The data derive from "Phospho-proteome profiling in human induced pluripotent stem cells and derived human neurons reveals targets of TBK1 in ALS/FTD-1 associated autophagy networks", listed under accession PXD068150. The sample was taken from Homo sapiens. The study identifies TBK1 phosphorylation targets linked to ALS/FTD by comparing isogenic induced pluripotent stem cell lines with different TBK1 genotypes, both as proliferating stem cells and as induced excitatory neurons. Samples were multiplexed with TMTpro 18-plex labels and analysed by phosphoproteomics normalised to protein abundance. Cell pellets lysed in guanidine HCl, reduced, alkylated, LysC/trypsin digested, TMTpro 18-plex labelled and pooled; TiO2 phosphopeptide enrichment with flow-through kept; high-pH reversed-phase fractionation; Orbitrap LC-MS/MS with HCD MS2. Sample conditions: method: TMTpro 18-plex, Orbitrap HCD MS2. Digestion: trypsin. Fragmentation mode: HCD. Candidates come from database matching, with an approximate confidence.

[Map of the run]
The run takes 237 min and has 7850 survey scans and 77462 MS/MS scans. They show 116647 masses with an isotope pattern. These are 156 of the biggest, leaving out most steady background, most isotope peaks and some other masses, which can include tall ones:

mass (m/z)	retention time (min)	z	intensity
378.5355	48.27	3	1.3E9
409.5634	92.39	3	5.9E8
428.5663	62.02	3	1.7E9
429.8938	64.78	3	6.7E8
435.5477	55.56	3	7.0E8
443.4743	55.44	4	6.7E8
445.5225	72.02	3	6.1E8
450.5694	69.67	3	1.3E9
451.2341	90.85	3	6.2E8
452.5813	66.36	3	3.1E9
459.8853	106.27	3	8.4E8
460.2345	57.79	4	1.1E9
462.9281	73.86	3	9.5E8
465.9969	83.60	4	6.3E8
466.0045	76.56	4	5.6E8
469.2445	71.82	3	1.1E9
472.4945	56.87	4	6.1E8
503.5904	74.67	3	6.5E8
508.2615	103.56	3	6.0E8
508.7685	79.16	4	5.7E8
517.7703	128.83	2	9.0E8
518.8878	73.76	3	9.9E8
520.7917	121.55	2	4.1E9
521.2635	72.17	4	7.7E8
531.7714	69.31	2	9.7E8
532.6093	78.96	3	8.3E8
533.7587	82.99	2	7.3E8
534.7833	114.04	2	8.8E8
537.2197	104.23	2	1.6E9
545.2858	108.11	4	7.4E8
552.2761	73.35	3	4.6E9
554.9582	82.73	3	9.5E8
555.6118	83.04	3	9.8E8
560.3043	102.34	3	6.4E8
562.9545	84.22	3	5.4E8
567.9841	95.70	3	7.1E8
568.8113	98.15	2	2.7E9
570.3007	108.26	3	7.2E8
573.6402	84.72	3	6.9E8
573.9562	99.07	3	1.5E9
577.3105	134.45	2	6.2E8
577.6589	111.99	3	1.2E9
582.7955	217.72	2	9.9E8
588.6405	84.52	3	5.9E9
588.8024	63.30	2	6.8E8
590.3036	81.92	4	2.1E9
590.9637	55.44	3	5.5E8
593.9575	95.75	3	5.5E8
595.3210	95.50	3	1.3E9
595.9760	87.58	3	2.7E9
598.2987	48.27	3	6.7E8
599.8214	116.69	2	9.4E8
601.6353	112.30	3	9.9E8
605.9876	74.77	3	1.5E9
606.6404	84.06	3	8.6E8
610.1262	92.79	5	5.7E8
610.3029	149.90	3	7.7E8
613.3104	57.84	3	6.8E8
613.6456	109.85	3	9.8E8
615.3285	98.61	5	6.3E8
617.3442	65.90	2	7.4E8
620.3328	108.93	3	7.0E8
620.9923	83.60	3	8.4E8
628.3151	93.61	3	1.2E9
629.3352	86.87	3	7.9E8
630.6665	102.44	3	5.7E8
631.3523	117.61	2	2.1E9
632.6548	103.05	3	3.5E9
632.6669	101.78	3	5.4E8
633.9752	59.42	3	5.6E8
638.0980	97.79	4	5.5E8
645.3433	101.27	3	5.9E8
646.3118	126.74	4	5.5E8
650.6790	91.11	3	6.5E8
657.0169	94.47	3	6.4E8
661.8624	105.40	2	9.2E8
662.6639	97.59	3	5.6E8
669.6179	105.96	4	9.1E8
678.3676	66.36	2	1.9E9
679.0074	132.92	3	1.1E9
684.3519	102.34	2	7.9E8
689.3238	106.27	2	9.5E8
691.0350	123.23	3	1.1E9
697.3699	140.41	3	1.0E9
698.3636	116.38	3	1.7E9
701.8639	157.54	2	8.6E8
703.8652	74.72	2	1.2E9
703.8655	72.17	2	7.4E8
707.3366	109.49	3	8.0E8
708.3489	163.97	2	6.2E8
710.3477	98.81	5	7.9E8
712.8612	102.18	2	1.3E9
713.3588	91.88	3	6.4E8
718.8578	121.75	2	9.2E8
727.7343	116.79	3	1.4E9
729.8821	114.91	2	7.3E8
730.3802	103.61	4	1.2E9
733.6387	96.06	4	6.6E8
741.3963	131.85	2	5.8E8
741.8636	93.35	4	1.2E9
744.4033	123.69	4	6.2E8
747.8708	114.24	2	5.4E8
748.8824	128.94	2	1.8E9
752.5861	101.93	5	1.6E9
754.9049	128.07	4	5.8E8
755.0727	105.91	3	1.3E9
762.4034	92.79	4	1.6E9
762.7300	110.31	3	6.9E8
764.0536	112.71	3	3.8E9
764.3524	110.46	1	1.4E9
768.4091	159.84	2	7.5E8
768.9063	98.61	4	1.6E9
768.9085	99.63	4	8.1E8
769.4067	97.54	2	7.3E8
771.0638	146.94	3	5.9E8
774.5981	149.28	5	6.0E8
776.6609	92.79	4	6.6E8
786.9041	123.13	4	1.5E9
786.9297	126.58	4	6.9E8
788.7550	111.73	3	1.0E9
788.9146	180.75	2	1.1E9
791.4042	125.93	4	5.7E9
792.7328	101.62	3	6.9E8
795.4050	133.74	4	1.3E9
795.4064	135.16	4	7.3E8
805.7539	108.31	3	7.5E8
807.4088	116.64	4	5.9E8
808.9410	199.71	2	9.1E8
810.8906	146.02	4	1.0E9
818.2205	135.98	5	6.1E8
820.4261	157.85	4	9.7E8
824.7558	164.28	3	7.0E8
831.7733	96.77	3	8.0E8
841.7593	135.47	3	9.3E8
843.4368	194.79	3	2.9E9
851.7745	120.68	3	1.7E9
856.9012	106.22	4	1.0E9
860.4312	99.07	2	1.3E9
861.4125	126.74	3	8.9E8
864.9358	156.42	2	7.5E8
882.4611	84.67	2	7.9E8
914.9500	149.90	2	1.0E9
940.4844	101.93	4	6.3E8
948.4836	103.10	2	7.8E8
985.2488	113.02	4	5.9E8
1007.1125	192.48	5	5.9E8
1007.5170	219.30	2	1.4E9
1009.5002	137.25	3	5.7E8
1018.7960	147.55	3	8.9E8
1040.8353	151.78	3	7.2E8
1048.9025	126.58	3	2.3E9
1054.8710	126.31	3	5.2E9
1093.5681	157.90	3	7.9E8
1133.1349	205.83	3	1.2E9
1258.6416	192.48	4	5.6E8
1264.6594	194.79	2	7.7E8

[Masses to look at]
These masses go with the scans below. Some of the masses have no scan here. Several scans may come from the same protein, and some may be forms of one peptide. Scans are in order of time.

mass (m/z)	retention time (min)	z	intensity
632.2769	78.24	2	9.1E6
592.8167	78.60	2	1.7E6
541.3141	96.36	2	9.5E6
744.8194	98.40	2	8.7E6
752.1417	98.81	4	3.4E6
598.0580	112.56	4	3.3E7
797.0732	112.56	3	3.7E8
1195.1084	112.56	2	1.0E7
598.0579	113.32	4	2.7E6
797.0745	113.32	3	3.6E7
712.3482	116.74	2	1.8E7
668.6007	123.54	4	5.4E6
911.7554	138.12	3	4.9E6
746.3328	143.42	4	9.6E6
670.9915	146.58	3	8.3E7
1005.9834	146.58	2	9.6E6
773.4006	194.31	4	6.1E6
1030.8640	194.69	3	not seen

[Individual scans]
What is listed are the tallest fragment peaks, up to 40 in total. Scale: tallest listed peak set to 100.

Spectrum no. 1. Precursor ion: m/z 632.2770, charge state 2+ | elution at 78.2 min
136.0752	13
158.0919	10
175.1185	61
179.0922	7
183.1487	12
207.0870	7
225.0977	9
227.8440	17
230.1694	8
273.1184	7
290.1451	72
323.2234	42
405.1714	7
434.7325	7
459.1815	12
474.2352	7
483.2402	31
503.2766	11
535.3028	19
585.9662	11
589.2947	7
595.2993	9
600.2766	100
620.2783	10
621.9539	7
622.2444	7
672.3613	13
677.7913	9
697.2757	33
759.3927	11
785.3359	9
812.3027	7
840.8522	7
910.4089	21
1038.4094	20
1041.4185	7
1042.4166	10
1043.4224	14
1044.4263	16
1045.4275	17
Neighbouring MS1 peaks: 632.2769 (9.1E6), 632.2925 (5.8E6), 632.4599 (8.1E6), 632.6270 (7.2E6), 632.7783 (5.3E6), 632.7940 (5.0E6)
Assignments: 600.28 precursor-CH4SO++; 290.15 y(2)+; 175.12 y(1)+; 697.28 y(5)+; 910.41 b(5)-CH4SO+; 136.08 immonium Y; 503.28 b(2)-CH4SO+; 158.09 y(1)-NH3+; 812.30 y(6)+; 273.12 y(2)-NH3+; 405.17 y(3)+
Best hit: (tmtpro)-M(ox)DYEDDR 0.99
Source protein: Matrin-3 (MATR3, P43243)

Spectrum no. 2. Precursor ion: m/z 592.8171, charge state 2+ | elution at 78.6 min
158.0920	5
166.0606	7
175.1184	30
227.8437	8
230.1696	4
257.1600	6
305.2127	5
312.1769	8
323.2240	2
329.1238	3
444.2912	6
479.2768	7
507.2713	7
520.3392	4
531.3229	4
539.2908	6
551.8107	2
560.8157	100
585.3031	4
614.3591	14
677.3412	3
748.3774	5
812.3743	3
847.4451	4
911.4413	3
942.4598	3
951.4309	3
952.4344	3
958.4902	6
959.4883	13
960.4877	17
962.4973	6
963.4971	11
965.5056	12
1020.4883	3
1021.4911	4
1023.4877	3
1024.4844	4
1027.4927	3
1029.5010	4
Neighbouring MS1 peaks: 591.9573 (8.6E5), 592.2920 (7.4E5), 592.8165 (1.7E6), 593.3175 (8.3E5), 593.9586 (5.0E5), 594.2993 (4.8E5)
Assignments: 560.82 precursor-CH4SO++; 175.12 y(1)+; 614.36 y(6)-CH4SO+; 479.28 a(2)+; 507.27 b(2)+; 444.29 y(4)+; 257.16 y(2)-NH3+; 748.38 b(5)-CH4SO+; 158.09 y(1)-NH3+; 305.21 whole tag; 847.45 b(6)-CH4SO+; 531.32 y(5)+; 677.34 b(4)-CH4SO+; 812.37 b(5)+; 911.44 b(6)+
Best hit: (tmtpro)-SDM(ox)SAVVR 0.99
Source protein: Segment polarity protein dishevelled homolog DVL-1 (DVL1, O14640)

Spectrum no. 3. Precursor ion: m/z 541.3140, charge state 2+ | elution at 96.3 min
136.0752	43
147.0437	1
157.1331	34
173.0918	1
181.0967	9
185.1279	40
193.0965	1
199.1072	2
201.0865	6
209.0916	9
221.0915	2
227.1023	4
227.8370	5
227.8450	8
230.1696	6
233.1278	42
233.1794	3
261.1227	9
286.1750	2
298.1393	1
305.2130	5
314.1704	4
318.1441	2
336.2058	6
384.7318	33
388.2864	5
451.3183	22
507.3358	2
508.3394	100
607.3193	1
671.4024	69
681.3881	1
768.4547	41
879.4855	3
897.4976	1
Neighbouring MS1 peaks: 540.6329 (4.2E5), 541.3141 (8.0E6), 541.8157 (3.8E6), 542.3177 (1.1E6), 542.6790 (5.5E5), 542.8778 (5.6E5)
Assignments: 508.34 y(2)+; 671.40 y(3)+; 136.08 immonium Y; 233.13 internal-PY-CO; 768.45 y(4)+; 185.13 b(2)+; 157.13 a(2)+; 384.73 y(4)++; 451.32 y(1)+; 261.12 internal-PY; 209.09 internal-EP-H2O; 201.09 internal-AE; 305.21 whole tag; 314.17 b(3)+; 227.10 internal-EP; 879.49 y(5)-H2O+; 221.09 internal-YG; 199.11 internal-EP-CO; 318.14 internal-PYG; 286.18 a(3)+; 298.14 internal-AEP; 193.10 internal-YG-CO; 897.50 y(5)+; 173.09 internal-AE-CO
Best hit: LAEPYGK(tmtpro) 0.98
Source protein: Matrin-3 (MATR3, P43243)

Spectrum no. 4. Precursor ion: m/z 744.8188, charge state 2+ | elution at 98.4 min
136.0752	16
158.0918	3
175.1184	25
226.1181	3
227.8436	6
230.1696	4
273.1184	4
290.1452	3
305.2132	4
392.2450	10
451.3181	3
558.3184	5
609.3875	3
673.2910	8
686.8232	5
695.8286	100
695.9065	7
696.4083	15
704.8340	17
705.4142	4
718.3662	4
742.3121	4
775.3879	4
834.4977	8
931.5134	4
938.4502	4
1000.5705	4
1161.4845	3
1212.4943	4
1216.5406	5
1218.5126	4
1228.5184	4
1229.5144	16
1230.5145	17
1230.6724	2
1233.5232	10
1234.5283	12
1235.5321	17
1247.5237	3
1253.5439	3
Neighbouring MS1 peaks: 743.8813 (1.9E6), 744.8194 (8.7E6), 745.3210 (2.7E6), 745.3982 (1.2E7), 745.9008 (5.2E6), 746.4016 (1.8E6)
Assignments: 695.83 precursor-H3PO4++; 175.12 y(1)+; 136.08 immonium Y; 392.25 b(1)+; 673.29 y(5)+; 1216.54 b(8)-H3PO4+; 742.31 y(6)-H3PO4+; 938.45 b(6)-H3PO4+; 305.21 whole tag; 775.39 b(5)-H3PO4+; 273.12 y(2)-NH3+; 718.37 b(4)-H3PO4+; 158.09 y(1)-NH3+; 290.15 y(2)+
Best hit: (tmtpro)-SQES(ph)GYYDR 0.99
Source protein: Matrin-3 (MATR3, P43243)

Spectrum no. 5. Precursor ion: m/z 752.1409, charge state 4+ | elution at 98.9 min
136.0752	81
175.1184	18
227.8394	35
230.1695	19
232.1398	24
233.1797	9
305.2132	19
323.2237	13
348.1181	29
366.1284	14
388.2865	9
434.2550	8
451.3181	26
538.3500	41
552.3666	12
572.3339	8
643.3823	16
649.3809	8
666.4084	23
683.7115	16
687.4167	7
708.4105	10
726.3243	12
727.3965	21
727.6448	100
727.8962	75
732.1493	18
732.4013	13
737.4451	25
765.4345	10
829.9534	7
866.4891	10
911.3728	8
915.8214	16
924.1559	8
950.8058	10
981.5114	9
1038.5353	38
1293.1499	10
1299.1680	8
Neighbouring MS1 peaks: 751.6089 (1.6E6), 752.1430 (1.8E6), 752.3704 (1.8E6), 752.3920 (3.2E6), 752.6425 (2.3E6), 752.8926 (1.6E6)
Assignments: 727.64 precursor-H3PO4++++; 727.90 precursor-H3PO4++++ M+1; 451.32 y(1)+; 305.21 whole tag; 643.38 y(6)++; 552.37 y(2)+; 649.38 y(3)-H2O+; 434.26 b(1)+
Best hit: (tmtpro)-EQEEK(tmtpro)S(ph)GEDGEK(tmtpro)DTK(tmtpro) 0.90
Source protein: Matrin-3 (MATR3, P43243)

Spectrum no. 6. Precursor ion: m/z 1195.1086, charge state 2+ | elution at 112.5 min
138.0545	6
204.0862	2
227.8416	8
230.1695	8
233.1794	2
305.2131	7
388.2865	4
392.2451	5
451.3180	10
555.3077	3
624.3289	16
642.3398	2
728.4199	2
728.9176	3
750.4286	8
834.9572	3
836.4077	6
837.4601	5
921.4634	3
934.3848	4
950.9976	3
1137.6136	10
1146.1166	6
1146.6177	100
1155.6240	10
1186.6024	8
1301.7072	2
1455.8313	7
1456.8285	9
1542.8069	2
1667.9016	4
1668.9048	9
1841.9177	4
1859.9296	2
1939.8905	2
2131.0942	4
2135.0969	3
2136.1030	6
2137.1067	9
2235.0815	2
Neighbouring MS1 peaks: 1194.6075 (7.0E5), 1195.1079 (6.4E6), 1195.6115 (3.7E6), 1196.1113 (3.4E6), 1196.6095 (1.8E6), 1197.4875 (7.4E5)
Assignments: 624.33 b(3)-H3PO4+; 451.32 y(1)+; 1456.83 y(8)+ M+1; 750.43 y(4)+; 305.21 whole tag; 1455.83 y(8)+; 836.41 b(5)-H3PO4+; 1146.12 precursor-H3PO4++; 837.46 y(5)+; 392.25 b(1)+; 1667.90 y(10)+; 934.38 b(5)+; 555.31 b(2)+; 728.92 y(8)++ M+1; 728.42 y(8)++
Best hit: (tmtpro)-SYS(ph)PDGK(tmtpro)ESPSDK(tmtpro) 0.99
Source protein: Matrin-3 (MATR3, P43243)

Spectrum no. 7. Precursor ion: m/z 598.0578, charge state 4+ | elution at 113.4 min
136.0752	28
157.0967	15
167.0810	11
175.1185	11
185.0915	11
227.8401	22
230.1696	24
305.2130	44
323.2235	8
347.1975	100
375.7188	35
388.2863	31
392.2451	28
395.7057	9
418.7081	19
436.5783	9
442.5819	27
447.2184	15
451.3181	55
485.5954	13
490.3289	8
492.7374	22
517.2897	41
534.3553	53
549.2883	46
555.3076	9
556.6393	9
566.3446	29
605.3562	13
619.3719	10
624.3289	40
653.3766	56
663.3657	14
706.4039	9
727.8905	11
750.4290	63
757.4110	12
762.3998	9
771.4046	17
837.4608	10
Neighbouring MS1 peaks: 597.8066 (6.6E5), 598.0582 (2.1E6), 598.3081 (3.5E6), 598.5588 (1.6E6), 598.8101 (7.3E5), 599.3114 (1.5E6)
Same neutral mass as scan 6, in a different charge state. Recurring here: scan 6's b(1)+, b(2)+, y(1)+, y(4)+ and y(5)+.
Assignments: 750.43 y(4)+; 653.38 y(3)+; 451.32 y(1)+; 305.21 whole tag; 624.33 b(3)-H3PO4+; 375.72 y(4)++; 566.34 y(2)+; 136.08 immonium Y; 392.25 b(1)+; 771.40 b(9)-H3PO4++; 157.10 internal-SP-CO; 663.37 b(7)-H3PO4++; 605.36 internal-DGK(tmtpro); 167.08 internal-SP-H2O; 727.89 b(8)-H3PO4++; 185.09 internal-SP; 619.37 internal-GK(tmtpro)E; 837.46 y(5)+; 555.31 b(2)+; 556.64 y(10)+++; 706.40 internal-GK(tmtpro)ES; 490.33 internal-GK(tmtpro)
Best hit: (tmtpro)-SYS(ph)PDGK(tmtpro)ESPSDK(tmtpro) 0.99
Source protein: Matrin-3 (MATR3, P43243)

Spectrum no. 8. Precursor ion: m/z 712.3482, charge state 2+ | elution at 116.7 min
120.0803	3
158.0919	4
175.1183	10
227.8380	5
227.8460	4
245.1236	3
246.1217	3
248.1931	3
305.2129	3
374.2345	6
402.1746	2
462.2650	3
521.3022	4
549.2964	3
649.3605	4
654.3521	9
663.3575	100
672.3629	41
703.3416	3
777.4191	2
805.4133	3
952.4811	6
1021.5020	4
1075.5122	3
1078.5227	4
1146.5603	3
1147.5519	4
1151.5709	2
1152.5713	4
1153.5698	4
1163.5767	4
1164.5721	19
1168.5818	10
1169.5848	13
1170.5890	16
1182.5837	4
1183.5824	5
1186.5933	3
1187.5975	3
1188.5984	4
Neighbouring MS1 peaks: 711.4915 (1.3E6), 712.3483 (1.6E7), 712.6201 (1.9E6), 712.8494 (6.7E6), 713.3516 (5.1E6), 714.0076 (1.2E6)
Assignments: 663.36 precursor-H3PO4++; 175.12 y(1)+; 952.48 y(8)+; 521.30 b(2)-H3PO4+; 649.36 b(3)-H3PO4+; 158.09 y(1)-NH3+; 245.12 y(2)-NH3+; 549.30 y(5)+; 305.21 whole tag; 462.27 y(4)+; 703.34 precursor-H2O++; 120.08 immonium F; 805.41 y(7)+; 777.42 b(4)-H3PO4+
Best hit: (tmtpro)-S(ph)FQQSSLSR 0.99
Source protein: Matrin-3 (MATR3, P43243)

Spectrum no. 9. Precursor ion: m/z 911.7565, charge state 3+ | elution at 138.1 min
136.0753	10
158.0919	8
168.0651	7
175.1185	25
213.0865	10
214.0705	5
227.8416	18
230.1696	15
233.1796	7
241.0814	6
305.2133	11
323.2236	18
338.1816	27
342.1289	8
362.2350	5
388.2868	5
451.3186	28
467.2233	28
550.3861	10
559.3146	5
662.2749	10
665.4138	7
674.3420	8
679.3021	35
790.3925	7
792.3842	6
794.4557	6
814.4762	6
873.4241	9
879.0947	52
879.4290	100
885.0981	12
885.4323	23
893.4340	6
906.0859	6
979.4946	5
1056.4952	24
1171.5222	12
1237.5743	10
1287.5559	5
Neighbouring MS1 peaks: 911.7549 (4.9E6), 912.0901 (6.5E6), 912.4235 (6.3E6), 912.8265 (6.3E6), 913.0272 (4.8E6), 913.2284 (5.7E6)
Assignments: 879.43 precursor-H3PO4+++ M+1; 879.09 precursor-H3PO4+++; 679.30 y(5)+; 467.22 y(3)+; 338.18 y(2)+; 175.12 y(1)+; 1056.50 y(8)+; 1171.52 y(9)+; 305.21 whole tag; 662.27 y(5)-NH3+; 136.08 immonium Y; 213.09 internal-PD; 342.13 internal-PDE; 674.34 b(4)-H3PO4+; 158.09 y(1)-NH3+; 790.39 b(9)-H3PO4++; 893.43 y(7)+; 792.38 y(6)+; 906.09 precursor-NH3+++; 559.31 b(3)-H3PO4+; 362.24 b(1)+
Best hit: (tmtpro)-GQS(ph)DENK(tmtpro)DDYTIPDEYR 0.99
Source protein: Matrin-3 (MATR3, P43243)

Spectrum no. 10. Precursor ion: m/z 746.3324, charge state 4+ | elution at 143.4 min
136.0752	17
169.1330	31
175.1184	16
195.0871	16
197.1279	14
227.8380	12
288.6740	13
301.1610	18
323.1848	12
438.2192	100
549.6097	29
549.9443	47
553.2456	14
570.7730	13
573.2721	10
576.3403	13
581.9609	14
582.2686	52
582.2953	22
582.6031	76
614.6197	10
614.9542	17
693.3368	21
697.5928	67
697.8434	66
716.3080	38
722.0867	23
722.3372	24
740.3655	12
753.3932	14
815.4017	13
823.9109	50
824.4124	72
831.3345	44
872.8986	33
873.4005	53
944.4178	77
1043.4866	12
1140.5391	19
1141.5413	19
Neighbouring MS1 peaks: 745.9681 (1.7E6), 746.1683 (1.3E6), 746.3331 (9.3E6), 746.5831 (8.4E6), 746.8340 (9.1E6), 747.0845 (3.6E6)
Assignments: 438.22 y(4)-H3PO4+; 944.42 y(8)-H3PO4+; 582.60 b(12)+++ M+1; 824.41 b(12)-H3PO4++ M+1; 873.40 b(12)++ M+1; 582.27 b(12)+++; 823.91 b(12)-H3PO4++; 831.33 y(7)-H3PO4+; 716.31 y(6)-H3PO4+; 872.90 b(12)++; 169.13 internal-PV-CO; 1141.54 y(10)-H3PO4+ M+1; 1140.54 y(10)-H3PO4+; 301.16 y(3)-H3PO4+; 136.08 immonium Y; 614.95 b(13)+++ M+1; 195.09 internal-HG; 175.12 y(1)+; 197.13 internal-PV; 553.25 y(5)-H3PO4+; 288.67 b(2)++; 576.34 b(2)+; 570.77 y(10)-H3PO4++; 1043.49 y(9)-H3PO4+; 323.18 b(3)-H3PO4++; 614.62 b(13)+++
Best hit: (tmtpro)-RDS(ph)FDDRGPSLNPVLDYDHGS(ph)R 0.95; else (tmtpro)-RDSFDDRGPS(ph)LNPVLDYDHGS(ph)R 0.05
Source protein: Matrin-3 (MATR3, P43243)

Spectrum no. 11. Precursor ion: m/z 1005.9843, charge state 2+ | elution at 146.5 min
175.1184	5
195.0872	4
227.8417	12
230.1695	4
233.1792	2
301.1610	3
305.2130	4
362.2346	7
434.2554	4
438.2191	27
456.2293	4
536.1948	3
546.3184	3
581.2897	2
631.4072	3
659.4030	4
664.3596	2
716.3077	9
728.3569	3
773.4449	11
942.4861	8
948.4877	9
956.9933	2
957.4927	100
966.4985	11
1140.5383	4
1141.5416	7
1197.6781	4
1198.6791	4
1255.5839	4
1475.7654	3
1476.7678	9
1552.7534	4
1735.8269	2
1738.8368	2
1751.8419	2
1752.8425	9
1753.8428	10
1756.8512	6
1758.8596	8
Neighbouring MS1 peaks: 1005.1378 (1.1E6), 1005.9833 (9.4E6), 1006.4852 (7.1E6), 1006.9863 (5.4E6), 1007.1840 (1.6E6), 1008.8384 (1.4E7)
Assignments: 438.22 y(4)-H3PO4+; 773.44 b(5)+; 716.31 y(6)-H3PO4+; 362.23 b(1)+; 175.12 y(1)+; 1198.68 b(9)+ M+1; 659.40 b(4)+; 305.21 whole tag; 1140.54 y(10)-H3PO4+; 1197.68 b(9)+; 546.32 b(3)+; 536.19 y(4)+; 1475.77 b(11)+; 631.41 a(4)+; 301.16 y(3)-H3PO4+; 956.99 precursor-H3PO4++
Best hit: (tmtpro)-GPSLNPVLDYDHGS(ph)R 0.99
Source protein: Matrin-3 (MATR3, P43243)

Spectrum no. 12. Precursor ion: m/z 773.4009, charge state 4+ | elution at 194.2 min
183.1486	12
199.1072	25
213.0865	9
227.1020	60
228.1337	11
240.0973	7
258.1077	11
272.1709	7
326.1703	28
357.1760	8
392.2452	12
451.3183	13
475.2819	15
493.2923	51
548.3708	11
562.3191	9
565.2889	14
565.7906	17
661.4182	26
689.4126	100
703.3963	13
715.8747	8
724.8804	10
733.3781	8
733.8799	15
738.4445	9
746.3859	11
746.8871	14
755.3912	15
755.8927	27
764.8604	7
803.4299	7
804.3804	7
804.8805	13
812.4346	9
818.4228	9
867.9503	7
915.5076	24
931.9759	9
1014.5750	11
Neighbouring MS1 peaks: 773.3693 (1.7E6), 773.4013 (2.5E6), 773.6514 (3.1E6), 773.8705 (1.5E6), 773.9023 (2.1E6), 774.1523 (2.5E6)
Assignments: 689.41 b(4)+; 227.10 internal-PE; 493.29 b(2)+; 326.17 internal-VPE; 661.42 a(4)+; 199.11 internal-TP; 915.51 b(6)+; 565.79 y(9)++ M+1; 475.28 b(2)-H2O+; 755.39 y(13)-H3PO4++; 565.29 y(9)++; 703.40 y(5)+; 804.88 y(13)++ M+1; 392.25 b(1)+; 258.11 internal-QE; 228.13 internal-VQ; 1014.58 b(7)+; 818.42 y(6)+; 357.18 internal-VQE; 240.10 internal-QE-H2O; 272.17 y(2)+; 804.38 y(13)++
Best hit: (tmtpro)-STPVPEVVQELPLTS(ph)PVDDFRQPR 0.80; else (tmtpro)-STPVPEVVQELPLT(ph)SPVDDFRQPR 0.10
Source protein: Occludin (OCLN, Q16625)

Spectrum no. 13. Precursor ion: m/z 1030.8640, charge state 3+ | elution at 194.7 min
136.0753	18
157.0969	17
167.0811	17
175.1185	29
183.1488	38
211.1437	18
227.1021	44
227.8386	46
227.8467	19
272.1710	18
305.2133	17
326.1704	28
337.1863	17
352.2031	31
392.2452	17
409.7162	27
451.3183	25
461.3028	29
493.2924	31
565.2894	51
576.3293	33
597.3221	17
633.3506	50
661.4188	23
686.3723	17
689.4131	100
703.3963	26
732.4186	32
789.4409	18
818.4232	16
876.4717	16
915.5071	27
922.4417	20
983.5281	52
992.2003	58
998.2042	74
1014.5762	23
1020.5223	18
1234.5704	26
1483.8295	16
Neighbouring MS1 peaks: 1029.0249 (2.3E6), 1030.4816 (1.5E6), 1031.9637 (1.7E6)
Assignments: 689.41 b(4)+; 998.20 precursor-H3PO4+++; 565.29 y(9)++; 227.10 internal-PE; 183.15 internal-LP-CO; 493.29 b(2)+; 352.20 y(5)++; 175.12 y(1)+; 326.17 internal-VPE; 915.51 b(6)+; 409.72 y(6)++; 703.40 y(5)+; 1014.58 b(7)+; 661.42 a(4)+; 272.17 y(2)+; 211.14 internal-LP; 305.21 whole tag; 392.25 b(1)+; 686.37 y(5)-NH3+; 818.42 y(6)+; 1483.83 b(11)+
Best hit: (tmtpro)-STPVPEVVQELPLTS(ph)PVDDFRQPR 0.90; else (tmtpro)-STPVPEVVQELPLT(ph)SPVDDFRQPR 0.10
Source protein: Occludin (OCLN, Q16625)

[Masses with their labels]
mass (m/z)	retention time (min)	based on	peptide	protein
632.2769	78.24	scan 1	(tmtpro)-M(ox)DYEDDR	MATR3
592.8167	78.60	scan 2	(tmtpro)-SDM(ox)SAVVR	DVL1
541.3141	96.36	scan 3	LAEPYGK(tmtpro)	MATR3
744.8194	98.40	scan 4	(tmtpro)-SQES(ph)GYYDR	MATR3
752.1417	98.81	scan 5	(tmtpro)-EQEEK(tmtpro)S(ph)GEDGEK(tmtpro)DTK(tmtpro)	MATR3
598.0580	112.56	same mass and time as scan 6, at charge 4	(tmtpro)-SYS(ph)PDGK(tmtpro)ESPSDK(tmtpro)	MATR3
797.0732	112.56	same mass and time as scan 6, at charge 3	(tmtpro)-SYS(ph)PDGK(tmtpro)ESPSDK(tmtpro)	MATR3
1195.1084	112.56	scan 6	(tmtpro)-SYS(ph)PDGK(tmtpro)ESPSDK(tmtpro)	MATR3
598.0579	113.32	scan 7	(tmtpro)-SYS(ph)PDGK(tmtpro)ESPSDK(tmtpro)	MATR3
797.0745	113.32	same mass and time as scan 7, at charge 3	(tmtpro)-SYS(ph)PDGK(tmtpro)ESPSDK(tmtpro)	MATR3
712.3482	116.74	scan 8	(tmtpro)-S(ph)FQQSSLSR	MATR3
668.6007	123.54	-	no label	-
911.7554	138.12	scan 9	(tmtpro)-GQS(ph)DENK(tmtpro)DDYTIPDEYR	MATR3
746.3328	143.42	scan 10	(tmtpro)-RDS(ph)FDDRGPSLNPVLDYDHGS(ph)R (site uncertain)	MATR3
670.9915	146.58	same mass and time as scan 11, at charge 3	(tmtpro)-GPSLNPVLDYDHGS(ph)R	MATR3
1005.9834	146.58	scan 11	(tmtpro)-GPSLNPVLDYDHGS(ph)R	MATR3
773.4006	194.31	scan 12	(tmtpro)-STPVPEVVQELPLTS(ph)PVDDFRQPR (site uncertain)	OCLN
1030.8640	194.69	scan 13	(tmtpro)-STPVPEVVQELPLTS(ph)PVDDFRQPR (site uncertain)	OCLN

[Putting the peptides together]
- Scans 1, 3, 4, 5, 6, 7, 8, 9, 10 and 11: 9 peptides of Matrin-3 (MATR3, P43243). These scans cover residues 4-12, 186-223, 516-522, 596-608, 626-640 and 764-780 of its 847 residues.